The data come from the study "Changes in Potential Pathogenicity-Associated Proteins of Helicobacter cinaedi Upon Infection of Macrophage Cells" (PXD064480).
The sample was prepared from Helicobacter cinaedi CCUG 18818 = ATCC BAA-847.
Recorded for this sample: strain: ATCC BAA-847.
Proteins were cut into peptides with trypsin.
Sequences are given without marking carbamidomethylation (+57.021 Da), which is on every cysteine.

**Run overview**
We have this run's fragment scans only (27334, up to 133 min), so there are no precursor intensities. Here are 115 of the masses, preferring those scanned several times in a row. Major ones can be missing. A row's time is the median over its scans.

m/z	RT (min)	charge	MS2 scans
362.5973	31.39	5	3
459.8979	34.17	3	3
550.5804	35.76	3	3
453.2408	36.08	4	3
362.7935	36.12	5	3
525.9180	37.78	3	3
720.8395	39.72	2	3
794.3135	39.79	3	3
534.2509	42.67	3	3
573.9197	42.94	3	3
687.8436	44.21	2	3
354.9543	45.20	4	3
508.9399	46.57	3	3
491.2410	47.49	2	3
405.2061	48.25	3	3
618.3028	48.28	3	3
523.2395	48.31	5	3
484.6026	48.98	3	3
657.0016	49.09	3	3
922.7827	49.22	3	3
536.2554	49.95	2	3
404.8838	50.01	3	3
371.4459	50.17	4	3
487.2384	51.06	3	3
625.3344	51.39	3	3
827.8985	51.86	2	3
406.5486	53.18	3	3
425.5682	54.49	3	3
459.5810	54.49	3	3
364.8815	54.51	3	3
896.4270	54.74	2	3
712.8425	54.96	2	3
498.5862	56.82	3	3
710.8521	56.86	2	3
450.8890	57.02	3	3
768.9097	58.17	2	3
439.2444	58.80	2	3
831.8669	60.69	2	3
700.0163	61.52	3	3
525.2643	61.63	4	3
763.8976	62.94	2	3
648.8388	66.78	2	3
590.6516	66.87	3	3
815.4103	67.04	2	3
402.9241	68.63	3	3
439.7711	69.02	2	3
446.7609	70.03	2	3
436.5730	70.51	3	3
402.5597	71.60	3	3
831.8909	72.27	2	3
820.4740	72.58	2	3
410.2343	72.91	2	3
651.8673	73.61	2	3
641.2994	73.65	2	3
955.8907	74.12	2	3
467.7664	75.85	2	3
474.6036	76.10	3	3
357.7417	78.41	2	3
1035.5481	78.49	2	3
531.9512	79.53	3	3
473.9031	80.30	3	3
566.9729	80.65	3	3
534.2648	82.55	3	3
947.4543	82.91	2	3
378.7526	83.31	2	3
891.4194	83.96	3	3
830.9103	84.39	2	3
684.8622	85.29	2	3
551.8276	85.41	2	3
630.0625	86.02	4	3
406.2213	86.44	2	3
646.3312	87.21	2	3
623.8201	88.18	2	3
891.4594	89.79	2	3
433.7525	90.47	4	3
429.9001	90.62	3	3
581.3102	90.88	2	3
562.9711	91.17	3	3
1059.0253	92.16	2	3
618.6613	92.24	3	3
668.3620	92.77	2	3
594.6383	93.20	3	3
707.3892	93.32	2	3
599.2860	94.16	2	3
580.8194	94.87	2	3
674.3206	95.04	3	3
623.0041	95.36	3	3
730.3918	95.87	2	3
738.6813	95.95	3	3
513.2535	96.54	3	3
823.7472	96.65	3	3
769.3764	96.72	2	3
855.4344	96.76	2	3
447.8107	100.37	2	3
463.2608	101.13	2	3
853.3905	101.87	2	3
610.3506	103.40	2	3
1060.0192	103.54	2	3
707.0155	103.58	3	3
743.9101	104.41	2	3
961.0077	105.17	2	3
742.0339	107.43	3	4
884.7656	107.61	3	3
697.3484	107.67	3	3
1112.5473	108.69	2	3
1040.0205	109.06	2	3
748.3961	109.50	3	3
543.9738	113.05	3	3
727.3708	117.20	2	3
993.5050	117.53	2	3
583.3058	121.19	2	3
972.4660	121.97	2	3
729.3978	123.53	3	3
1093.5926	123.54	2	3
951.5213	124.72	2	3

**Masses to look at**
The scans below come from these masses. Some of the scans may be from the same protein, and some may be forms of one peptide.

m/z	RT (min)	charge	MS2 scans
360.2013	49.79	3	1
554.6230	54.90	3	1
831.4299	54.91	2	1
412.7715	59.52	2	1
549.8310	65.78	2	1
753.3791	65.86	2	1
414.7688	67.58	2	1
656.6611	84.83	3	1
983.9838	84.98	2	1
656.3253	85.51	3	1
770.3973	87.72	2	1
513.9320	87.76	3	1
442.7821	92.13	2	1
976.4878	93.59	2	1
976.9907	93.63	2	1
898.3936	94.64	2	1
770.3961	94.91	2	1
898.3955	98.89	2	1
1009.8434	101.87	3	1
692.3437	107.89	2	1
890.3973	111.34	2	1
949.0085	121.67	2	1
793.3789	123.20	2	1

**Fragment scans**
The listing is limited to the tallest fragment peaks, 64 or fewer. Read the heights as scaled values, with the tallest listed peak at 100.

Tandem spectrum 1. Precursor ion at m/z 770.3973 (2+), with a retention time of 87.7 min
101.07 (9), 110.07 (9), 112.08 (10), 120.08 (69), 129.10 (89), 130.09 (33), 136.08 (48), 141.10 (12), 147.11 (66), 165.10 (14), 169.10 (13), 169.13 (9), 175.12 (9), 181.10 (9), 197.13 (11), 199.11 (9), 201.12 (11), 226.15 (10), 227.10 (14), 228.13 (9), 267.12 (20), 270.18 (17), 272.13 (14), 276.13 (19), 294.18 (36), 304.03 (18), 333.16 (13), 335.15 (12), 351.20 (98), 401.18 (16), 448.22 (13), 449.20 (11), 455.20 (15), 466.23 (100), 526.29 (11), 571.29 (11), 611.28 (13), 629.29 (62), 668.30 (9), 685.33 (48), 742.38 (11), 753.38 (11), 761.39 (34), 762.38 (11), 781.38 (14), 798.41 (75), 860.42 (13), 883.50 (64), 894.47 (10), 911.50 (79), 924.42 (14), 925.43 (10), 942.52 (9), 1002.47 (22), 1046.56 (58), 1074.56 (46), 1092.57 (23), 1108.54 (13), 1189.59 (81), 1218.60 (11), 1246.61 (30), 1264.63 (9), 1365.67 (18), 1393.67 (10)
Peptide call: RDEVANLIYN(+0.98)GFK (very strong)
What each peak is: y1 +K 147.11; y2 +F 294.18; y3 +G 351.20; y4 +N(+0.98) 466.23; y5 +Y 629.29; y6 +I 742.38; b2 +RD 272.13; b3 +E 401.18; b5 +VA 571.29; b6 +N 685.33; b7 +L 798.41; b8 +I 911.50; b9 +Y 1074.56; b10 +N(+0.98) 1189.59; b11 +G 1246.61; b12 +F 1393.67; y1-H2O 129.10; y1-NH3 130.09; y4-H2O 448.22; y4-NH3 449.20; y12-H2O 1365.67; b6-NH3 668.30; b7-NH3 781.38; b8-NH3 894.47; a8 883.50; a9 1046.56; parent-H2O++ 761.39; internal-NL 228.13; immonium F 120.08; immonium Y 136.08

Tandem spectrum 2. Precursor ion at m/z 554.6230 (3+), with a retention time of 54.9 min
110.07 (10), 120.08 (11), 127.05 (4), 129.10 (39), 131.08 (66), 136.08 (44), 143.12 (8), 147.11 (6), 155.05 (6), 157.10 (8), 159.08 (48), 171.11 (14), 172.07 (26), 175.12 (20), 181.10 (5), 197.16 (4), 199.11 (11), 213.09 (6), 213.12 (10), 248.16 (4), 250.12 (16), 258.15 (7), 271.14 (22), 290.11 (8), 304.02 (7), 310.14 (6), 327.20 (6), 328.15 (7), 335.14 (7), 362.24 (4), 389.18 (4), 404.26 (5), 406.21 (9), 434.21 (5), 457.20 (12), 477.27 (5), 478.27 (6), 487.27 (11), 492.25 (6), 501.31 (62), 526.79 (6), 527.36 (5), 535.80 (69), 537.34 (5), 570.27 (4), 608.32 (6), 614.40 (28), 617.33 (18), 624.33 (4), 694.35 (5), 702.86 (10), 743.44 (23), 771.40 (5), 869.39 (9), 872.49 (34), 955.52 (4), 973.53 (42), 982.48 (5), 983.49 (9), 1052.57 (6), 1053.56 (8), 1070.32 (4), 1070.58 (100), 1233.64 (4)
Peptide call: SAVGNYPTEELPTKR (very strong)
What each peak is: y1 +R 175.12; y3 +TK 404.26; y4 +P 501.31; y5 +L 614.40; y6 +E 743.44; y7 +E 872.49; y8 +T 973.53; y8++ 487.27; y9 +P 1070.58; y9++ 535.80; y10 +Y 1233.64; y10++ 617.33; y12++ +GN 702.86; b2 +SA 159.08; b3 +V 258.15; y8-H2O 955.52; y8-H2O++ 478.27; y9-H2O 1052.57; y9-NH3 1053.56; y9-H2O++ 526.79; y10-H2O++ 608.32; y12-NH3++ 694.35; a2 131.08; internal-VG-CO 129.10; internal-AV-CO 143.12; internal-VG 157.10; internal-AV 171.11; internal-GN 172.07; internal-PT-H2O 181.10; internal-PT 199.11; internal-VGN 271.14; internal-PTE-H2O 310.14; internal-PTK 327.20; internal-PTE 328.15; internal-GNY 335.14; internal-VGNY 434.21; internal-PTEE 457.20; immonium Y 136.08

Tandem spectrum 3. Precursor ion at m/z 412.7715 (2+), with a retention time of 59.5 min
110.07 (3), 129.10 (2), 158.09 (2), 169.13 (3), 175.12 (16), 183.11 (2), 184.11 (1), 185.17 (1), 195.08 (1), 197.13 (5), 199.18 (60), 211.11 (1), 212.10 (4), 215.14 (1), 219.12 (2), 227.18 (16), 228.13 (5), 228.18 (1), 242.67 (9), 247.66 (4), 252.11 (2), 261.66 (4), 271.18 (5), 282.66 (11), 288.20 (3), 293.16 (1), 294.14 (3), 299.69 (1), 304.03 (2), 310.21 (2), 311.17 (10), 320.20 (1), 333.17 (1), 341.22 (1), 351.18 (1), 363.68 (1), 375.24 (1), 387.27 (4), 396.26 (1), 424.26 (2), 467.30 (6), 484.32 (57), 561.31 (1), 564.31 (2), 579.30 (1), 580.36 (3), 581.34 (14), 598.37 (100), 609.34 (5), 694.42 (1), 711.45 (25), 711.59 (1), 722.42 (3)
Peptide call: IINPVIR (very strong)
What each peak is: y1 +R 175.12; y2 +I 288.20; y3 +V 387.27; y4 +P 484.32; y4++ 242.67; y5 +N 598.37; y5++ 299.69; y6 +I 711.45; b2 +II 227.18; b3 +N 341.22; y1-NH3 158.09; y2-NH3 271.18; y4-NH3 467.30; y5-NH3 581.34; y6-NH3 694.42; a2 199.18; internal-PV-CO 169.13; internal-NP-CO 184.11; internal-PV 197.13; internal-NP 212.10; internal-IN 228.13; internal-PVI 310.21; internal-NPV 311.17; internal-INPV 424.26; b2 isotope 228.18

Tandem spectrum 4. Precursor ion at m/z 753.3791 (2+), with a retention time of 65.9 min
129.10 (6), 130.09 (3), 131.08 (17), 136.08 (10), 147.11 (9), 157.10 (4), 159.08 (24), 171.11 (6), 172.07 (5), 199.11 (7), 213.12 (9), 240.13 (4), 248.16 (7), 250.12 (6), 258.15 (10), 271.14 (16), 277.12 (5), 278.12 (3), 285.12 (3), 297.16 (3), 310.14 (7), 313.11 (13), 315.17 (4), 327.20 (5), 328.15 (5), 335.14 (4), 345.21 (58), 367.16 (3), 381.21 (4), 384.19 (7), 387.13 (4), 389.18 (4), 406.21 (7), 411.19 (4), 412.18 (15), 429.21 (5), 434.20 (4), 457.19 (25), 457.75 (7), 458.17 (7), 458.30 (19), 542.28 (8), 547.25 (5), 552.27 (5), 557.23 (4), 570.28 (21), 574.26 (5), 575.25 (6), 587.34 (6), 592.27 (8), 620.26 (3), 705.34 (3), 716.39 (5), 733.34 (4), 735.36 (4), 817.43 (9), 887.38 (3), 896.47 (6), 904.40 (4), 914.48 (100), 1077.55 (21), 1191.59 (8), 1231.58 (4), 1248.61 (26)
Relative to scan 2, this peptide measures about 156.10 Da lighter. Recurring here: that scan's b2 and b3. Moved by the same mass: scan 2's y3 to 248.16 (y2 here), y4 to 345.21 (y3 here), y5 to 458.30 (y4 here), y6 to 587.34 (y5 here), y7 to 716.39 (y6 here).
Peptide call: SAVGNYPTEELPTK (very strong)
What each peak is: y1 +K 147.11; y2 +T 248.16; y3 +P 345.21; y4 +L 458.30; y5 +E 587.34; y6 +E 716.39; y7 +T 817.43; y8 +P 914.48; y8++ 457.75; y9 +Y 1077.55; y10 +N 1191.59; y11 +G 1248.61; b2 +SA 159.08; b3 +V 258.15; b4 +G 315.17; b5 +N 429.21; b6 +Y 592.27; y1-H2O 129.10; y1-NH3 130.09; y3-H2O 327.20; y8-H2O 896.47; y11-NH3 1231.58; b3-H2O 240.13; b4-H2O 297.16; b5-NH3 412.18; b6-H2O 574.26; b6-NH3 575.25; a2 131.08; internal-VG 157.10; internal-AV 171.11; internal-GN 172.07; internal-PT 199.11; internal-NY-CO 250.12; internal-VGN 271.14; internal-NY 278.12; internal-PTE-H2O 310.14; internal-PTE 328.15; internal-GNY 335.14; internal-VGNY 434.20; internal-PTEE 457.19; internal-PTEEL 570.28; immonium Y 136.08

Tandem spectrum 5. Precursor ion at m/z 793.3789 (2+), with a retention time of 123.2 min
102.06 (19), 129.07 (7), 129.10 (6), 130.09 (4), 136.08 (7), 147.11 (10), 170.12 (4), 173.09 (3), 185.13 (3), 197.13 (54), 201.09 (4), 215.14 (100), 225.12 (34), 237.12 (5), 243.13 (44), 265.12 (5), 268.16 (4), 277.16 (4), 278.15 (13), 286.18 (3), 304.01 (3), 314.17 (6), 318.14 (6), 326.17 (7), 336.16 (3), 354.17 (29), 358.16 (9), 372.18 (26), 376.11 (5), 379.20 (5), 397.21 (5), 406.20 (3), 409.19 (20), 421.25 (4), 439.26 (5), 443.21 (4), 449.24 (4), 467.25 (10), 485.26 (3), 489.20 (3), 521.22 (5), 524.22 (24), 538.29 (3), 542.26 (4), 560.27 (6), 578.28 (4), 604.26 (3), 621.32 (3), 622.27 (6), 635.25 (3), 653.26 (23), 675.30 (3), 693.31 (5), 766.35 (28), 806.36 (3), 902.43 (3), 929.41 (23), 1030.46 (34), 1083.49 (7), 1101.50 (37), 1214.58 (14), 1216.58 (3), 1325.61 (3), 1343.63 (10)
Peptide call: EIELATYLEDMMK (very strong)
What each peak is: y1 +K 147.11; y2 +M 278.15; y3 +M 409.19; y4 +D 524.22; y5 +E 653.26; y6 +L 766.35; y7 +Y 929.41; y8 +T 1030.46; y9 +A 1101.50; y10 +L 1214.58; y11 +E 1343.63; b2 +EI 243.13; b3 +E 372.18; b4 +L 485.26; y1-H2O 129.10; y1-NH3 130.09; y5-H2O 635.25; y9-H2O 1083.49; y11-H2O 1325.61; b2-H2O 225.12; b3-H2O 354.17; b4-H2O 467.25; b5-H2O 538.29; a1 102.06; a2 215.14; internal-AT 173.09; internal-LA 185.13; internal-TY-CO 237.12; internal-TY 265.12; internal-LAT-H2O 268.16; internal-YL 277.16; internal-LAT 286.18; internal-ELA 314.17; internal-ATY-H2O 318.14; internal-ATY 336.16; internal-LED 358.16; internal-EDM 376.11; internal-YLE 406.20; internal-LATY 449.24; internal-LEDM 489.20; internal-YLED 521.22; immonium Y 136.08

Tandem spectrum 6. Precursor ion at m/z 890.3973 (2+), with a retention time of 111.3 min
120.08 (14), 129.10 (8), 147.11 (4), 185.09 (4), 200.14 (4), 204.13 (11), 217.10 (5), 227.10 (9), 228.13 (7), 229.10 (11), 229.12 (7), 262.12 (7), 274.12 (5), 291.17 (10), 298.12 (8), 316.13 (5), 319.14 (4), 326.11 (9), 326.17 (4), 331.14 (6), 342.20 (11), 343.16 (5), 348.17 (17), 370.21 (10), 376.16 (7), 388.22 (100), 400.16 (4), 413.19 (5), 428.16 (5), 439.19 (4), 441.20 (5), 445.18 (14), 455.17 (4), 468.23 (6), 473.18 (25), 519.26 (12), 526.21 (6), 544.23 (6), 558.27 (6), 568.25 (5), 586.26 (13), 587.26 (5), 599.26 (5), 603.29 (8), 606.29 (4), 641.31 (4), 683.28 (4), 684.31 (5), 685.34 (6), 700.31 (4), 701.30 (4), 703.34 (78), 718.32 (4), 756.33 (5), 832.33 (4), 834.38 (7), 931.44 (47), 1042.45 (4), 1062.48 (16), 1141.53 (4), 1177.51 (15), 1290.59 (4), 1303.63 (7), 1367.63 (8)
Peptide call: GGGGFNLDMPMPSMPSGK (very strong)
What each peak is: y1 +K 147.11; y2 +G 204.13; y3 +S 291.17; y4 +P 388.22; y5 +M 519.26; y6 +S 606.29; y7 +P 703.34; y8 +M 834.38; y9 +P 931.44; y10 +M 1062.48; y11 +D 1177.51; y12 +L 1290.59; b4 229.10; b5 +F 376.16; b7 +NL 603.29; b8 +D 718.32; y1-H2O 129.10; y4-H2O 370.21; y7-H2O 685.34; b6-NH3 473.18; b7-NH3 586.26; b8-H2O 700.31; b9-NH3 832.33; a5 348.17; internal-PS 185.09; internal-NL-CO 200.14; internal-NL 228.13; internal-LD 229.12; internal-FN 262.12; internal-MPS 316.13; internal-GFN 319.14; internal-NLD 343.16; internal-PMPS 413.19; internal-PMPSM 544.23; immonium F 120.08

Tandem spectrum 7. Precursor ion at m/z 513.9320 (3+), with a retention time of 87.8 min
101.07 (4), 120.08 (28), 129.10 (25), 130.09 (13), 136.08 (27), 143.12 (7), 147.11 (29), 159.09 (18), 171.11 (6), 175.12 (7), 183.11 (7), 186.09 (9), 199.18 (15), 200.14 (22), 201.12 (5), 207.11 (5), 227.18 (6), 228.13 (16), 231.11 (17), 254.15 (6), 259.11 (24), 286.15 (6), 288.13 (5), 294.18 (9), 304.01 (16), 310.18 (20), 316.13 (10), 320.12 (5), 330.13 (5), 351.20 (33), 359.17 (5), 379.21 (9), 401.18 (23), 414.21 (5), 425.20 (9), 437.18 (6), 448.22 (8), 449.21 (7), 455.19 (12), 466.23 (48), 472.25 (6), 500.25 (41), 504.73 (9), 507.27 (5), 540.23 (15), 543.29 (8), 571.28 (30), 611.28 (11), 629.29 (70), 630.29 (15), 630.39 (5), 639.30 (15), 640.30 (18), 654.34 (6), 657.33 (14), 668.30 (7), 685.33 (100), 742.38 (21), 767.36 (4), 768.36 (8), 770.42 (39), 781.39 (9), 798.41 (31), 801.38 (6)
Same neutral mass as scan 1, in a different charge state and at about the same time. The peaks in common include scan 1's b6, b7, y1, y2, y3, y4, y5 and y6.
Peptide call: RDEVANLIYN(+0.98)GFK (very strong)
What each peak is: y1 +K 147.11; y2 +F 294.18; y3 +G 351.20; y4 +N(+0.98) 466.23; y5 +Y 629.29; y6 +I 742.38; b3 +RDE 401.18; b4 +V 500.25; b5 +A 571.28; b5++ 286.15; b6 +N 685.33; b7 +L 798.41; y1-H2O 129.10; y1-NH3 130.09; y4-H2O 448.22; y4-NH3 449.21; b6-NH3 668.30; b7-NH3 781.39; a4 472.25; a5 543.29; a6 657.33; a7 770.42; internal-VA-CO 143.12; internal-VA 171.11; internal-AN 186.09; internal-LI-CO 199.18; internal-NL-CO 200.14; internal-LI 227.18; internal-NL 228.13; internal-N(+0.98)GF 320.12; immonium F 120.08; immonium Y 136.08

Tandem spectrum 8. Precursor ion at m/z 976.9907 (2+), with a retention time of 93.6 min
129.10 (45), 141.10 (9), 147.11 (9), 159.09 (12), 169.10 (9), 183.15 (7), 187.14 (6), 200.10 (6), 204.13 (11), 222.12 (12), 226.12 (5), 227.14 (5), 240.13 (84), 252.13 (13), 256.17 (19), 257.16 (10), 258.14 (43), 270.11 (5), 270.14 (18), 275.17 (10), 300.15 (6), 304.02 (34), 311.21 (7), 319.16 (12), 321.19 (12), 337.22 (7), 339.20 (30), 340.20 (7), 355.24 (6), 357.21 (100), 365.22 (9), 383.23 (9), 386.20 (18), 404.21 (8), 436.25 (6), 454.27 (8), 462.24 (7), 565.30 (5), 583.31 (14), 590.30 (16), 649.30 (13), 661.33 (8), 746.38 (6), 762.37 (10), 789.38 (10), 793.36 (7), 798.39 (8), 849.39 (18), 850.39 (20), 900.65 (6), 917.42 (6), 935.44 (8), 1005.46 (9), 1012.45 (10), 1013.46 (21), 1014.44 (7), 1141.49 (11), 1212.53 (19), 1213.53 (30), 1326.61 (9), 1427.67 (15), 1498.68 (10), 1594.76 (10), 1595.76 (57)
Peptide call: EKVPATIAEYGMAWEQK isolated at M+2 (very strong)
What each peak is: y1 +K 147.11; y2 +Q 275.17; y3 +E 404.21; y4 +W 590.30; y5 +A 661.33; y7 +GM 849.39; y8 +Y 1012.45; y9 +E 1141.49; y10 +A 1212.53; y14 1594.76; b2 +EK 258.14; b3 +V 357.21; b4 +P 454.27; y1-H2O 129.10; y2-H2O 257.16; y3-H2O 386.20; b2-H2O 240.13; b3-H2O 339.20; b4-H2O 436.25; internal-PA-CO 141.10; internal-PA 169.10; internal-PAT-H2O 252.13; internal-PAT 270.14; internal-PATIAE 583.31; immonium W 159.09; y7 isotope 850.39; y8 isotope 1013.46; y10 isotope 1213.53; y14 isotope 1595.76

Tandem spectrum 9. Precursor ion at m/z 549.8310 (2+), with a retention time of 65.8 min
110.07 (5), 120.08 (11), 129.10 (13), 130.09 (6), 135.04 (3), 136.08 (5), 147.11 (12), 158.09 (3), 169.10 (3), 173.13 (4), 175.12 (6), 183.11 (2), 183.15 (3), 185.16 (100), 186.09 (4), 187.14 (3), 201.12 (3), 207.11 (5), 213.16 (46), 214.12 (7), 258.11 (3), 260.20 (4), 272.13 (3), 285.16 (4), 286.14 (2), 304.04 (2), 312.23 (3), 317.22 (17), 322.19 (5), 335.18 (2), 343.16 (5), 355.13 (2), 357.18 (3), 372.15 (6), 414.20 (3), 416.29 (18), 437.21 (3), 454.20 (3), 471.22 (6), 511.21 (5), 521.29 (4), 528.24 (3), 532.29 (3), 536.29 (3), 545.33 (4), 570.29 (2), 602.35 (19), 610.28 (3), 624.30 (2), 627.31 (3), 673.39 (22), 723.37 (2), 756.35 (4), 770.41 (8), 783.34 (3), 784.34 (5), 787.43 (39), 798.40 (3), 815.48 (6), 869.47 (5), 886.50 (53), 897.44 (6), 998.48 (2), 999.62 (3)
Peptide call: VIVNAGEVGIK (very strong)
What each peak is: y1 +K 147.11; y2 +I 260.20; y3 +G 317.22; y4 +V 416.29; y5 +E 545.33; y6 +G 602.35; y7 +A 673.39; y8 +N 787.43; y9 +V 886.50; b2 +VI 213.16; b3 +V 312.23; y1-H2O 129.10; y1-NH3 130.09; y8-NH3 770.41; y9-NH3 869.47; a2 185.16; internal-NA-CO 158.09; internal-NA 186.09; internal-VN 214.12; internal-AGE 258.11; internal-VNA 285.16; internal-GEV 286.14; internal-GEVG 343.16; internal-AGEV 357.18; internal-NAGE 372.15

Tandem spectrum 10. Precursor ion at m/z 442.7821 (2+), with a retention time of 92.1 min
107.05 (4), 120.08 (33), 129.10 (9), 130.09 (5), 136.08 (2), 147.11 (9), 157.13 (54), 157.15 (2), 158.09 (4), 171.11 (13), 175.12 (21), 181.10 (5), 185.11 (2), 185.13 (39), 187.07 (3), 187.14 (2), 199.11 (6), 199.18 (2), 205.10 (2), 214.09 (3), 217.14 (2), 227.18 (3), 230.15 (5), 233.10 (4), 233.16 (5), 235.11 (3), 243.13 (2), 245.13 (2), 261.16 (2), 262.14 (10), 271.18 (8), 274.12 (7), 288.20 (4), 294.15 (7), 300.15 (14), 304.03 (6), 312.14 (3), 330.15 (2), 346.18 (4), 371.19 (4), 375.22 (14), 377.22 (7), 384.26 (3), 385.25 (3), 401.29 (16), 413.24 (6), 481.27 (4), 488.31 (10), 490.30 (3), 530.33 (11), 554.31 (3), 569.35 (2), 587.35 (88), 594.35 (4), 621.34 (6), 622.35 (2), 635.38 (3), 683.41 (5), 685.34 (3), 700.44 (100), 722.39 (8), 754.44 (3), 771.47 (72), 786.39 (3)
Peptide call: IALGEILR (very strong)
What each peak is: y1 +R 175.12; y2 +L 288.20; y3 +I 401.29; y4 +E 530.33; y5 +G 587.35; y6 +L 700.44; y7 +A 771.47; b2 +IA 185.13; y1-NH3 158.09; y2-NH3 271.18; y3-NH3 384.26; y5-H2O 569.35; y6-NH3 683.41; y7-NH3 754.44; a2 157.13; internal-LG 171.11; internal-GE 187.07; internal-IL-CO 199.18; internal-IL 227.18; internal-EI 243.13; internal-LGE 300.15; internal-ALGE 371.19; internal-LGEI 413.24

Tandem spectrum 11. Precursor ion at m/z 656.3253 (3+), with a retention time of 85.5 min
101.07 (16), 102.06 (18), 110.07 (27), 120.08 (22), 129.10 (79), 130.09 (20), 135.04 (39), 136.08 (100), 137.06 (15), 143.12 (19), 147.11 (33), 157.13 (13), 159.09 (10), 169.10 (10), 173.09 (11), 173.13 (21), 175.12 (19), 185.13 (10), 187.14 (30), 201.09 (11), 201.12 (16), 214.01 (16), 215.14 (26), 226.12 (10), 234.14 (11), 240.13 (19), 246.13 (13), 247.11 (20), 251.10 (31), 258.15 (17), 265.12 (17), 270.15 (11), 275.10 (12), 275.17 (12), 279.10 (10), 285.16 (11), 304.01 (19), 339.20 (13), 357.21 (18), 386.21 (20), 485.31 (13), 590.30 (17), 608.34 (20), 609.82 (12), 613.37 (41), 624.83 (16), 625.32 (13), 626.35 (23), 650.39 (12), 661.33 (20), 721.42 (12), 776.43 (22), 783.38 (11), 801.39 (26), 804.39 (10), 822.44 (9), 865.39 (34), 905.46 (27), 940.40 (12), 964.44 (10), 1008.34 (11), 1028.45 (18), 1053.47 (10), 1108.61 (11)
Peptide call: EKVPATIAEYGM(+15.99)AWEQK (very strong)
What each peak is: y1 +K 147.11; y2 +Q 275.17; y4 +WE 590.30; y5 +A 661.33; y7 +GM(+15.99) 865.39; y8 +Y 1028.45; b2 +EK 258.15; b3 +V 357.21; b6 +PAT 626.35; y1-H2O 129.10; y1-NH3 130.09; y3-H2O 386.21; y7-CH4SO 801.39; b2-H2O 240.13; b3-H2O 339.20; b6-H2O 608.34; b7-H2O 721.42; a1 102.06; internal-PAT 270.15; immonium Q 101.07; immonium Y 136.08; immonium W 159.09

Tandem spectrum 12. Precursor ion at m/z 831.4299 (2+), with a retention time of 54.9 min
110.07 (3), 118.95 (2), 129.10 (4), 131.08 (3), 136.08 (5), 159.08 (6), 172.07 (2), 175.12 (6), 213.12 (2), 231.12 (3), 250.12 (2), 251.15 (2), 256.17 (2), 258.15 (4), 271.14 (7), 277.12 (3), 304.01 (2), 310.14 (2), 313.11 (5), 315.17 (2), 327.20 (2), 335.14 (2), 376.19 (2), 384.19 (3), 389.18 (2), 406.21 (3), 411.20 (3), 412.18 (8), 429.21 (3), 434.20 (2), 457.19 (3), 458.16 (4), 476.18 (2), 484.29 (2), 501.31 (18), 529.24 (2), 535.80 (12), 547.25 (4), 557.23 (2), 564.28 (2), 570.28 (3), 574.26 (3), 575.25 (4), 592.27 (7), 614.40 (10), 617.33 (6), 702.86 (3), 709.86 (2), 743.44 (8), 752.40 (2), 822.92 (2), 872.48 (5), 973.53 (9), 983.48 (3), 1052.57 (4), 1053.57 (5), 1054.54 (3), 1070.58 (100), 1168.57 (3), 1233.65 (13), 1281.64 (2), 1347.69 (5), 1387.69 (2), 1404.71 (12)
Same neutral mass as scan 2, in a different charge state and at about the same time. Recurring here: that scan's y6, y7, y8, y9, y9++, y10, y10++ and y12++.
Peptide call: SAVGNYPTEELPTKR (very strong)
What each peak is: y1 +R 175.12; y4 +PTK 501.31; y5 +L 614.40; y6 +E 743.44; y7 +E 872.48; y8 +T 973.53; y9 +P 1070.58; y9++ 535.80; y10 +Y 1233.65; y10++ 617.33; y11 +N 1347.69; y12 +G 1404.71; y12++ 702.86; y13++ +V 752.40; b2 +SA 159.08; b3 +V 258.15; b4 +G 315.17; b5 +N 429.21; b6 +Y 592.27; y4-NH3 484.29; y9-H2O 1052.57; y9-NH3 1053.57; y12-NH3 1387.69; b5-H2O 411.20; b5-NH3 412.18; b6-H2O 574.26; b6-NH3 575.25; a2 131.08; a6 564.28; parent-NH3++ 822.92; internal-GN 172.07; internal-VGN 271.14; internal-PTK 327.20; internal-GNY 335.14; internal-VGNY 434.20; internal-PTEE 457.19; internal-PTEEL 570.28; immonium Y 136.08

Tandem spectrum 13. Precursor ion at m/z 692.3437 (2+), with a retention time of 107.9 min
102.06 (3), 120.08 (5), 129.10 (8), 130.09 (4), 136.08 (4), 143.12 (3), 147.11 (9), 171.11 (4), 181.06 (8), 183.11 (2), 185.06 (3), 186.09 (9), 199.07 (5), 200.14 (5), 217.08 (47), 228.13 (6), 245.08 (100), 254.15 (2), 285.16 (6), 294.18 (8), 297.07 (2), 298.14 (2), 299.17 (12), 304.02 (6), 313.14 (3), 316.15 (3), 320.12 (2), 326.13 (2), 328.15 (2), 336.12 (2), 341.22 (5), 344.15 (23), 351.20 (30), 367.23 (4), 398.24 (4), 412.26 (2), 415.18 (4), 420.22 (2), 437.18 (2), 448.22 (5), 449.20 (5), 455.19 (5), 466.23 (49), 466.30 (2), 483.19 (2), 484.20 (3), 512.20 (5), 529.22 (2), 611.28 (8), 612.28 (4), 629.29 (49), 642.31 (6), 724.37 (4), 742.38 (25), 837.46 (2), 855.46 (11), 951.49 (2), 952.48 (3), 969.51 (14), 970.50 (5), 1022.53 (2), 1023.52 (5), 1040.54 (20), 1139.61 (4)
Relative to scan 7, the neutral mass is about 156.10 Da lighter. Recurring here: scan 7's y1, y2, y3, y4, y5 and y6. Moved by the same mass: that scan's b3 to 245.08 (b2 here), b4 to 344.15 (b3 here), b5 to 415.18 (b4 here), b6 to 529.22 (b5 here), b7 to 642.31 (b6 here).
Peptide call: DEVANLIYN(+0.98)GFK (very strong)
What each peak is: y1 +K 147.11; y2 +F 294.18; y3 +G 351.20; y4 +N(+0.98) 466.23; y5 +Y 629.29; y6 +I 742.38; y7 +L 855.46; y8 +N 969.51; y9 +A 1040.54; y10 +V 1139.61; b2 +DE 245.08; b3 +V 344.15; b4 +A 415.18; b5 +N 529.22; b6 +L 642.31; y1-H2O 129.10; y1-NH3 130.09; y4-H2O 448.22; y4-NH3 449.20; y8-NH3 952.48; y9-NH3 1023.52; b3-H2O 326.13; b5-NH3 512.20; a2 217.08; a3 316.15; internal-VA-CO 143.12; internal-VA 171.11; internal-AN 186.09; internal-NL-CO 200.14; internal-NL 228.13; internal-VAN 285.16; internal-ANL 299.17; internal-N(+0.98)GF 320.12; internal-YN(+0.98)G 336.12; internal-NLI 341.22; internal-VANL 398.24; internal-ANLI 412.26; internal-YN(+0.98)GF 483.19; immonium E 102.06; immonium F 120.08; immonium Y 136.08

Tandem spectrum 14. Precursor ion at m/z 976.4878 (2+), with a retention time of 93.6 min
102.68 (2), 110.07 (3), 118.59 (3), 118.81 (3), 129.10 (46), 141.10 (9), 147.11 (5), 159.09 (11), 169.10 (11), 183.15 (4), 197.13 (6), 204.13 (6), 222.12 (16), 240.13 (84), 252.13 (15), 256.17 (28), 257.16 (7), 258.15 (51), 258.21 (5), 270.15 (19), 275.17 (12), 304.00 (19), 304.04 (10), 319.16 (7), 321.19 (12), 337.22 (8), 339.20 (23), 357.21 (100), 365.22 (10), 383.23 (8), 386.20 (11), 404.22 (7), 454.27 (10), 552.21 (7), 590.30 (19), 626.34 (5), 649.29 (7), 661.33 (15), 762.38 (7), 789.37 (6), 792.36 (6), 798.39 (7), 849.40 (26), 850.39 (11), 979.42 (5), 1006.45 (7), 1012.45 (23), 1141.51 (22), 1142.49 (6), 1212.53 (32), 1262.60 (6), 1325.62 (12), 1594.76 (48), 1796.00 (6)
Peptide call: EKVPATIAEYGMAWEQK isolated at M+1 (very strong)
What each peak is: y1 +K 147.11; y2 +Q 275.17; y3 +E 404.22; y4 +W 590.30; y5 +A 661.33; y6 +M 792.36; y7 +G 849.40; y8 +Y 1012.45; y9 +E 1141.51; y10 +A 1212.53; y11 +I 1325.62; y14 +PAT 1594.76; b2 +EK 258.15; b3 +V 357.21; b4 +P 454.27; b6 +AT 626.34; y1-H2O 129.10; y2-H2O 257.16; y3-H2O 386.20; y14-NH3++ 789.37; b2-H2O 240.13; b3-H2O 339.20; internal-PA-CO 141.10; internal-PA 169.10; internal-VP 197.13; internal-PAT-H2O 252.13; internal-PAT 270.15; internal-PATI 383.23; immonium W 159.09

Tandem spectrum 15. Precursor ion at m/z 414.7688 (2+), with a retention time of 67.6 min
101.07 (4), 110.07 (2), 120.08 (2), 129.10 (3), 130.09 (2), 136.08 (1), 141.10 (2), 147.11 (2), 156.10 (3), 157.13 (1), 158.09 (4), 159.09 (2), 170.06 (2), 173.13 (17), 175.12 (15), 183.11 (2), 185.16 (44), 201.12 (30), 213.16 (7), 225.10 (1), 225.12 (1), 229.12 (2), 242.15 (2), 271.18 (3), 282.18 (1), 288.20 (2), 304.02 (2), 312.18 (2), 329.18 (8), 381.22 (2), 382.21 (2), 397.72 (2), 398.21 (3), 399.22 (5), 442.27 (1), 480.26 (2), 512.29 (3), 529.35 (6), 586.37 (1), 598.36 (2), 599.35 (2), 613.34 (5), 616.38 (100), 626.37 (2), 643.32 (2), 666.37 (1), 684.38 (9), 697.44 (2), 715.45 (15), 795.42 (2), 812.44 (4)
Peptide call: LVSIQLR (very strong)
What each peak is: y1 +R 175.12; y2 +L 288.20; y4 +IQ 529.35; y5 +S 616.38; y6 +V 715.45; b2 +LV 213.16; y1-NH3 158.09; y2-NH3 271.18; y5-H2O 598.36; y5-NH3 599.35; y6-H2O 697.44; b3-H2O 282.18; a2 185.16; internal-SI-CO 173.13; internal-SI-H2O 183.11; internal-SI 201.12; internal-IQ 242.15; internal-SIQ 329.18; immonium Q 101.07
Another precursor seems to contribute: DISLQATLSHR, 3+, precursor 414.23. Ions: b2 229.12; y2 312.18; y4 512.29; y5 613.34; y6 684.38; y7 812.44

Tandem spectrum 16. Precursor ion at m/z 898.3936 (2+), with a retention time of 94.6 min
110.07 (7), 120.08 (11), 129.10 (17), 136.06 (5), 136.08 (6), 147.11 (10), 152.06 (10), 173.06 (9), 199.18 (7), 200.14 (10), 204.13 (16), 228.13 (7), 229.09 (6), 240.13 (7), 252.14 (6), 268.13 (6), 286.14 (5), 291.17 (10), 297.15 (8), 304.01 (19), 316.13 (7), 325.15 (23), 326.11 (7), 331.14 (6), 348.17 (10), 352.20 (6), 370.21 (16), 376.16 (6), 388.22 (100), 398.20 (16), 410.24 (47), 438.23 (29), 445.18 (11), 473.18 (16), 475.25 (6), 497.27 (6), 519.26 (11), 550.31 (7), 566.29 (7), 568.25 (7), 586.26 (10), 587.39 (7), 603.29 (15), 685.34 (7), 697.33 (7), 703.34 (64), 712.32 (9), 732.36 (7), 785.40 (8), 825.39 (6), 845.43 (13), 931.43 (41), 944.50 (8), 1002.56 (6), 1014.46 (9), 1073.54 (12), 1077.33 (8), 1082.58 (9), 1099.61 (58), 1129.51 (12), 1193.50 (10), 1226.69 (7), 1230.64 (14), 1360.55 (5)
Against scan 6, this peptide measures about 15.99 Da heavier. Shared peaks include that scan's b7, y1, y2, y3, y4, y5, y7 and y9. Shifted by that mass: that scan's y11 to 1193.50.
Peptide call: GGGGFNLDM(+15.99)PMPSMPSGK (very strong)
What each peak is: y1 +K 147.11; y2 +G 204.13; y3 +S 291.17; y4 +P 388.22; y5 +M 519.26; y7 +PS 703.34; y9 +PM 931.43; y11 +DM(+15.99) 1193.50; b4 229.09; b5 +F 376.16; b7 +NL 603.29; y1-H2O 129.10; y4-H2O 370.21; y7-H2O 685.34; y11-CH4SO 1129.51; b6-NH3 473.18; b7-NH3 586.26; a5 348.17; internal-MPS 316.13; immonium F 120.08

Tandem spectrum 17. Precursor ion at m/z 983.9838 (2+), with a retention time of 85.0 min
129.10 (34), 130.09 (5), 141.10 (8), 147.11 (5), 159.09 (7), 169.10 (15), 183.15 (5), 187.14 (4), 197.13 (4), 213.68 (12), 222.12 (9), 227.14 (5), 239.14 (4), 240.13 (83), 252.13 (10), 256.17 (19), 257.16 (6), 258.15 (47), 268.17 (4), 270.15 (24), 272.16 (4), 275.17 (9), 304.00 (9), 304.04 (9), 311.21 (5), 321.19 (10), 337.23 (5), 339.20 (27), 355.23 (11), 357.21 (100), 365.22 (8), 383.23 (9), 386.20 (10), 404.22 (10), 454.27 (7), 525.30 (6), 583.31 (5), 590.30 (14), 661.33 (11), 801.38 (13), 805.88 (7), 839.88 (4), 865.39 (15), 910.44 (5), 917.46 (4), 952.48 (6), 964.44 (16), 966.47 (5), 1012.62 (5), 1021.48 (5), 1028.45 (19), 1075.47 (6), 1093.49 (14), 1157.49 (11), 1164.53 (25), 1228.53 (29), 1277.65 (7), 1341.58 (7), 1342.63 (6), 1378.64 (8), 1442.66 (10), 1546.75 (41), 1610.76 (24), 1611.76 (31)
Same neutral mass as scan 11, at another charge. Shared peaks include that scan's b2, b3, y1, y2, y4, y5, y7 and y8.
Peptide call: EKVPATIAEYGM(+15.99)AWEQK (very strong)
What each peak is: y1 +K 147.11; y2 +Q 275.17; y3 +E 404.22; y4 +W 590.30; y5 +A 661.33; y7 +GM(+15.99) 865.39; y8 +Y 1028.45; y9 +E 1157.49; y10 +A 1228.53; y12 +TI 1442.66; y14 +PA 1610.76; y14++ 805.88; b2 +EK 258.15; b3 +V 357.21; b4 +P 454.27; b5 +A 525.30; y1-H2O 129.10; y1-NH3 130.09; y2-H2O 257.16; y3-H2O 386.20; y7-CH4SO 801.38; y9-CH4SO 1093.49; y10-CH4SO 1164.53; y14-CH4SO 1546.75; b2-H2O 240.13; b3-H2O 339.20; internal-PA-CO 141.10; internal-PA 169.10; internal-PAT-H2O 252.13; internal-VPA 268.17; internal-PAT 270.15; internal-PATI 383.23; internal-PATIAE 583.31; immonium W 159.09; y14 isotope 1611.76

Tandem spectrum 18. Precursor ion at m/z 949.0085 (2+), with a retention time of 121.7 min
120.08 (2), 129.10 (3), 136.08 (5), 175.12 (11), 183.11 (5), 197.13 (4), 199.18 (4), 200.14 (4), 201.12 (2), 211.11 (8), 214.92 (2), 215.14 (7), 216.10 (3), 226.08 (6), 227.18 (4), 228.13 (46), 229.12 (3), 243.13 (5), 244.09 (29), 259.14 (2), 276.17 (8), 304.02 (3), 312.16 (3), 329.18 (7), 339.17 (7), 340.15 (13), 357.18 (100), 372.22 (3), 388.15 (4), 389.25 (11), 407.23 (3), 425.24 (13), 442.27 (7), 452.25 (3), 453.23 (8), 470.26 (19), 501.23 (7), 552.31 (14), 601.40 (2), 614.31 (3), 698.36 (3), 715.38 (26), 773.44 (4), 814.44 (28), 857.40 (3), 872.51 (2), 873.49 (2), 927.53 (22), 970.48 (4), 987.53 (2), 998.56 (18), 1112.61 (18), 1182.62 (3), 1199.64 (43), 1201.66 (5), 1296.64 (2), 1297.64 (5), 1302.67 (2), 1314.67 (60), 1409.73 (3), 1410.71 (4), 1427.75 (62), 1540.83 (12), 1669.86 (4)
Peptide call: INEILDSNAIVYYLTR (very strong)
What each peak is: y1 +R 175.12; y2 +T 276.17; y3 +L 389.25; y4 +Y 552.31; y5 +Y 715.38; y6 +V 814.44; y7 +I 927.53; y8 +A 998.56; y9 +N 1112.61; y10 +S 1199.64; y11 +D 1314.67; y12 +L 1427.75; y13 +I 1540.83; b2 +IN 228.13; b3 +E 357.18; b4 +I 470.26; b9 970.48; y2-NH3 259.14; y3-NH3 372.22; y11-NH3 1297.64; y12-H2O 1409.73; y12-NH3 1410.71; b2-NH3 211.11; b3-H2O 339.17; b3-NH3 340.15; b4-H2O 452.25; b4-NH3 453.23; a2 200.14; a3 329.18; a4 442.27; internal-LT-H2O 197.13; internal-IL-CO 199.18; internal-LD-CO 201.12; internal-LT 215.14; internal-NE-CO 216.10; internal-NE-H2O 226.08; internal-IL 227.18; internal-LD 229.12; internal-EI 243.13; internal-NE 244.09; internal-DSNA 388.15; immonium Y 136.08

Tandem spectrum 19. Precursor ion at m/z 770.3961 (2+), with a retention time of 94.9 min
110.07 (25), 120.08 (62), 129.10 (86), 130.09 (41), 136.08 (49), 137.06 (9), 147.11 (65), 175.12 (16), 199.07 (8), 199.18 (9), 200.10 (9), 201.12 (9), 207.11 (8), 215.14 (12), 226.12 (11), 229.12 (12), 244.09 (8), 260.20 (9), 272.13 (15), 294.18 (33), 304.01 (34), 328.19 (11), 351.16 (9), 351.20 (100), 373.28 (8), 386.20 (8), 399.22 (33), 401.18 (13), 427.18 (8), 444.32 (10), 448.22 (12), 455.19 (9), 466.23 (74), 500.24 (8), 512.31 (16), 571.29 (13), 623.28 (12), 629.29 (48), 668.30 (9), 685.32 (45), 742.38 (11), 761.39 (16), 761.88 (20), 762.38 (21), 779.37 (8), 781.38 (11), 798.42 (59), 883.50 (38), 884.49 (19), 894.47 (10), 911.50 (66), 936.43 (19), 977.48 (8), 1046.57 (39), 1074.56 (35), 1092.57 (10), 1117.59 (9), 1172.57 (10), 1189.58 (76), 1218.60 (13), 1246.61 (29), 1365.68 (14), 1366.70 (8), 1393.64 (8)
The same precursor as scan 1, but 7 min later. Shared peaks include that scan's b10, b11, y1, y2, y3, y4, y5 and y6.
Peptide call: RDEVANLIYN(+0.98)GFK (very strong)
What each peak is: y1 +K 147.11; y2 +F 294.18; y3 +G 351.20; y4 +N(+0.98) 466.23; y5 +Y 629.29; y6 +I 742.38; b2 +RD 272.13; b3 +E 401.18; b5 +VA 571.29; b6 +N 685.32; b7 +L 798.42; b8 +I 911.50; b9 +Y 1074.56; b10 +N(+0.98) 1189.58; b11 +G 1246.61; y1-H2O 129.10; y1-NH3 130.09; y4-H2O 448.22; y12-H2O 1365.68; b6-NH3 668.30; b7-NH3 781.38; b8-NH3 894.47; b10-NH3 1172.57; a8 883.50; a9 1046.57; parent-H2O++ 761.39; parent-NH3++ 761.88; internal-EV-CO 201.12; internal-EV 229.12; immonium F 120.08; immonium Y 136.08; parent-NH3++ isotope 762.38

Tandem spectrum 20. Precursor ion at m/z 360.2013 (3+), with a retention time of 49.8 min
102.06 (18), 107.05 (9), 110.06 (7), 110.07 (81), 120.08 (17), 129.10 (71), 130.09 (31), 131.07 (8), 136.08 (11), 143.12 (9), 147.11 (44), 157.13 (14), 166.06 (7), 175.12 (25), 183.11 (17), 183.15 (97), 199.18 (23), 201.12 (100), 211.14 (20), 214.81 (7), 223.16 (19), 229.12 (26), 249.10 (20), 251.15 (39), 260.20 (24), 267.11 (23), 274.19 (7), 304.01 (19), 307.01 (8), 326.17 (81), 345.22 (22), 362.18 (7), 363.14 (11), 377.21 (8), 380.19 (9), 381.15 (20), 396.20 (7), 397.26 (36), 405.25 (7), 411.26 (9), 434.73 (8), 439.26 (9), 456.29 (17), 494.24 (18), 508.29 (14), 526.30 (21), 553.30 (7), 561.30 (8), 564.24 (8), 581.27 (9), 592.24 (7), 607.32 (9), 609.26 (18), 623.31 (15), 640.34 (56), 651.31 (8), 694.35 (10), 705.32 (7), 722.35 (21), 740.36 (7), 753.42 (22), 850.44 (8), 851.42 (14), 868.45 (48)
Peptide call: PIDLNEHLK (very strong)
What each peak is: y1 +K 147.11; y2 +L 260.20; y3 +H 397.26; y4 +E 526.30; y5 +N 640.34; y6 +L 753.42; y7 +D 868.45; y7++ 434.73; b2 +PI 211.14; b3 +D 326.17; b4 +L 439.26; b5 +N 553.30; y1-H2O 129.10; y1-NH3 130.09; y4-H2O 508.29; y5-NH3 623.31; y7-H2O 850.44; y7-NH3 851.42; a2 183.15; a4 411.26; internal-ID-CO 201.12; internal-HL-CO 223.16; internal-ID 229.12; internal-EH-H2O 249.10; internal-HL 251.15; internal-EH 267.11; internal-EHL-H2O 362.18; internal-NEH-H2O 363.14; internal-EHL 380.19; internal-NEH 381.15; internal-LNEH 494.24; immonium E 102.06; immonium H 110.07

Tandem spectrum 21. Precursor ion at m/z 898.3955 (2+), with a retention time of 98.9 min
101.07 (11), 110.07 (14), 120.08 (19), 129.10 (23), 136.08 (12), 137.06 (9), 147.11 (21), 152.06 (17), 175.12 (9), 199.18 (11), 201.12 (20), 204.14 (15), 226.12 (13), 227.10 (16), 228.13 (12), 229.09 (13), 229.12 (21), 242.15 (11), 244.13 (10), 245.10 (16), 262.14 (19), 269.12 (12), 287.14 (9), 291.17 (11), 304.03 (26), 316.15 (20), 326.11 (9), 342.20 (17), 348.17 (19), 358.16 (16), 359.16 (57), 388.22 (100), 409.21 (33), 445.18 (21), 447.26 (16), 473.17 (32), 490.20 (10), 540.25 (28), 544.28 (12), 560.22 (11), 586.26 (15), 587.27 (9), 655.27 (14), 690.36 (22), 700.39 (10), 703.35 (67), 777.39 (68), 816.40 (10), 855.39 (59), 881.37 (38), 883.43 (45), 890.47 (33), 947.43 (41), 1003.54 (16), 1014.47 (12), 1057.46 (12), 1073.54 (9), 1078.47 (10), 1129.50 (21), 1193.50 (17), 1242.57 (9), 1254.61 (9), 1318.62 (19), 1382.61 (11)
The same precursor as scan 16, but 4 min later. A modification may sit on another residue here, which would move the fragments between the two sites. Shared peaks include that scan's b4, y1, y2, y3, y4, y7 and y11.
Peptide call: GGGGFNLDMPM(+15.99)PSMPSGK (very strong)
What each peak is: y1 +K 147.11; y2 +G 204.14; y3 +S 291.17; y4 +P 388.22; y7 +PSM 703.35; y9 +PM(+15.99) 947.43; y10 +M 1078.47; y11 +D 1193.50; b4 229.09; b6 +FN 490.20; y1-H2O 129.10; y9-CH4SO 883.43; y10-CH4SO 1014.47; y11-CH4SO 1129.50; b6-NH3 473.17; b7-NH3 586.26; internal-PM(+15.99)PSM 560.22; immonium F 120.08

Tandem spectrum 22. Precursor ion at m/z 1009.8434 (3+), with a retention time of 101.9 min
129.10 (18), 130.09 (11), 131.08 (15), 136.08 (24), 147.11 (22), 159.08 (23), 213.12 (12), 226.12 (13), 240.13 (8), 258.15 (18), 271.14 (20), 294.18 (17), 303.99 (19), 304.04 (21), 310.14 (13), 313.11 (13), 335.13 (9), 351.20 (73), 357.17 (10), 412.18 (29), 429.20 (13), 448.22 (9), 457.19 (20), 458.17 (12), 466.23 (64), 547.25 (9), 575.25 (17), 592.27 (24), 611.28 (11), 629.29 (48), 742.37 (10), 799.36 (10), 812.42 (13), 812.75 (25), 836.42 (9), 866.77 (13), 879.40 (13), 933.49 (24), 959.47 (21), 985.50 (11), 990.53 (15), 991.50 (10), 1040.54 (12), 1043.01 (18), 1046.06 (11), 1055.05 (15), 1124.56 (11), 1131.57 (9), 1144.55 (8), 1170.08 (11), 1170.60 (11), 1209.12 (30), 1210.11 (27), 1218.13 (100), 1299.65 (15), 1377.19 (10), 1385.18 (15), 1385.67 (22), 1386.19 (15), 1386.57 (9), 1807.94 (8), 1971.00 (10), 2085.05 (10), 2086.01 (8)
Peptide call: SAVGNYPTEELPTKRDEVANLIYN(+0.98)GFK isolated at M+1 (strong)
What each peak is: y1 +K 147.11; y2 +F 294.18; y3 +G 351.20; y4 +N(+0.98) 466.23; y5 +Y 629.29; y6 +I 742.37; y9 +ANL 1040.54; y16++ 933.49; y21++ 1218.13; y22++ +Y 1299.65; y24++ +GN 1385.18; b2 +SA 159.08; b3 +V 258.15; b5 +GN 429.20; b6 +Y 592.27; y1-H2O 129.10; y1-NH3 130.09; y18-NH3++ 1046.06; y21-H2O++ 1209.12; b3-H2O 240.13; b5-NH3 412.18; b6-NH3 575.25; a2 131.08; internal-VGN 271.14; internal-GNY 335.13; internal-PTEE 457.19; immonium Y 136.08

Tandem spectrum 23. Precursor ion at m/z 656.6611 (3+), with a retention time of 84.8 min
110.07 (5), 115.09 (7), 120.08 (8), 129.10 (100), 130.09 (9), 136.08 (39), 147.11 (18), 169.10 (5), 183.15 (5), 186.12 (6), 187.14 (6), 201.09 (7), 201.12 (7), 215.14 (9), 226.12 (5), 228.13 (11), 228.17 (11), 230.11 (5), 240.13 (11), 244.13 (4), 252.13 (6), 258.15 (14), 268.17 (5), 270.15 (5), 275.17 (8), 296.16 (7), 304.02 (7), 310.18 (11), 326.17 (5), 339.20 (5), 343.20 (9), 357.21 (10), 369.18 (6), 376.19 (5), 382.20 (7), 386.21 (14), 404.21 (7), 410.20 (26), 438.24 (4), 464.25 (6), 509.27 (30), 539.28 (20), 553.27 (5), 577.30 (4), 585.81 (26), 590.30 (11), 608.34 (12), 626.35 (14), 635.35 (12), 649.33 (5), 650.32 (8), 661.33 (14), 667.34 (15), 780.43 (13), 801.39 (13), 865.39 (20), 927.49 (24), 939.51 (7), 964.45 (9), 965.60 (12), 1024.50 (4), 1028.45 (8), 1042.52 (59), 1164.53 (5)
Peptide call: EKVPATIAEYGM(+15.99)AWEQK isolated at M+1 (very strong)
What each peak is: y1 +K 147.11; y2 +Q 275.17; y3 +E 404.21; y4 +W 590.30; y5 +A 661.33; y7 +GM(+15.99) 865.39; y8 +Y 1028.45; b2 +EK 258.15; b3 +V 357.21; b6 +PAT 626.35; b9 +IAE 939.51; y1-H2O 129.10; y1-NH3 130.09; y3-H2O 386.21; y7-CH4SO 801.39; y8-CH4SO 964.45; y10-CH4SO 1164.53; b2-H2O 240.13; b3-H2O 339.20; b6-H2O 608.34; parent-H2O+++ 650.32; internal-PAT-H2O 252.13; internal-VPA 268.17; internal-PAT 270.15; immonium Y 136.08

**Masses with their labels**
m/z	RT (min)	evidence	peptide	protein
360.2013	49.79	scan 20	PIDLNEHLK	SPFH/Band 7/PHB domain protein (A0AAI8MNK7)
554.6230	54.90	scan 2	SAVGNYPTEELPTKR	SPFH/Band 7/PHB domain protein (A0AAI8MNK7)
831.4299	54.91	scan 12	SAVGNYPTEELPTKR	SPFH/Band 7/PHB domain protein (A0AAI8MNK7)
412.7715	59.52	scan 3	IINPVIR	SPFH/Band 7/PHB domain protein (A0AAI8MNK7)
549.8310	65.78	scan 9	VIVNAGEVGIK	SPFH/Band 7/PHB domain protein (A0AAI8MNK7)
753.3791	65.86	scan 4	SAVGNYPTEELPTK	SPFH/Band 7/PHB domain protein (A0AAI8MNK7)
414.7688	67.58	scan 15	LVSIQLR	SPFH/Band 7/PHB domain protein (A0AAI8MNK7)
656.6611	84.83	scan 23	EKVPATIAEYGM(+15.99)AWEQK isolated at M+1	SPFH/Band 7/PHB domain protein (A0AAI8MNK7)
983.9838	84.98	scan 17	EKVPATIAEYGM(+15.99)AWEQK	SPFH/Band 7/PHB domain protein (A0AAI8MNK7)
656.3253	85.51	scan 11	EKVPATIAEYGM(+15.99)AWEQK	SPFH/Band 7/PHB domain protein (A0AAI8MNK7)
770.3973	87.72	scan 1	RDEVANLIYN(+0.98)GFK	SPFH/Band 7/PHB domain protein (A0AAI8MNK7)
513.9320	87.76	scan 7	RDEVANLIYN(+0.98)GFK	SPFH/Band 7/PHB domain protein (A0AAI8MNK7)
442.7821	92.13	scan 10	IALGEILR	fliN
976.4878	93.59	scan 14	EKVPATIAEYGMAWEQK isolated at M+1	SPFH/Band 7/PHB domain protein (A0AAI8MNK7)
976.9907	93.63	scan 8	EKVPATIAEYGMAWEQK isolated at M+2	SPFH/Band 7/PHB domain protein (A0AAI8MNK7)
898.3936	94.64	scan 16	GGGGFNLDM(+15.99)PMPSMPSGK	SPFH/Band 7/PHB domain protein (A0AAI8MNK7)
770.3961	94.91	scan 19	RDEVANLIYN(+0.98)GFK	SPFH/Band 7/PHB domain protein (A0AAI8MNK7)
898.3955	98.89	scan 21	GGGGFNLDMPM(+15.99)PSMPSGK	SPFH/Band 7/PHB domain protein (A0AAI8MNK7)
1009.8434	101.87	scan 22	SAVGNYPTEELPTKRDEVANLIYN(+0.98)GFK isolated at M+1	SPFH/Band 7/PHB domain protein (A0AAI8MNK7)
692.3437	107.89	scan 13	DEVANLIYN(+0.98)GFK	SPFH/Band 7/PHB domain protein (A0AAI8MNK7)
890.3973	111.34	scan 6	GGGGFNLDMPMPSMPSGK	SPFH/Band 7/PHB domain protein (A0AAI8MNK7)
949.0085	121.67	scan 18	INEILDSNAIVYYLTR	fliN
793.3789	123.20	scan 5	EIELATYLEDMMK	fliN

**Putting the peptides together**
- Scans 1, 2, 3, 4, 6, 7, 8, 9, 11, 12, 13, 14, 15, 16, 17, 19, 20, 21, 22 and 23: 11 peptides of SPFH/Band 7/PHB domain protein (HCBAA847_1354, A0AAI8MNK7). These scans cover residues 2-10, 58-75, 97-107, 188-211, 216-242 and 255-261 of its 376 residues.
- Scans 5, 10 and 18: 3 peptides of Flagellar motor switch protein FliN (fliN, A0AAI8MNZ4). These scans cover residues 17-29, 50-57 and 99-114 of its 116 residues.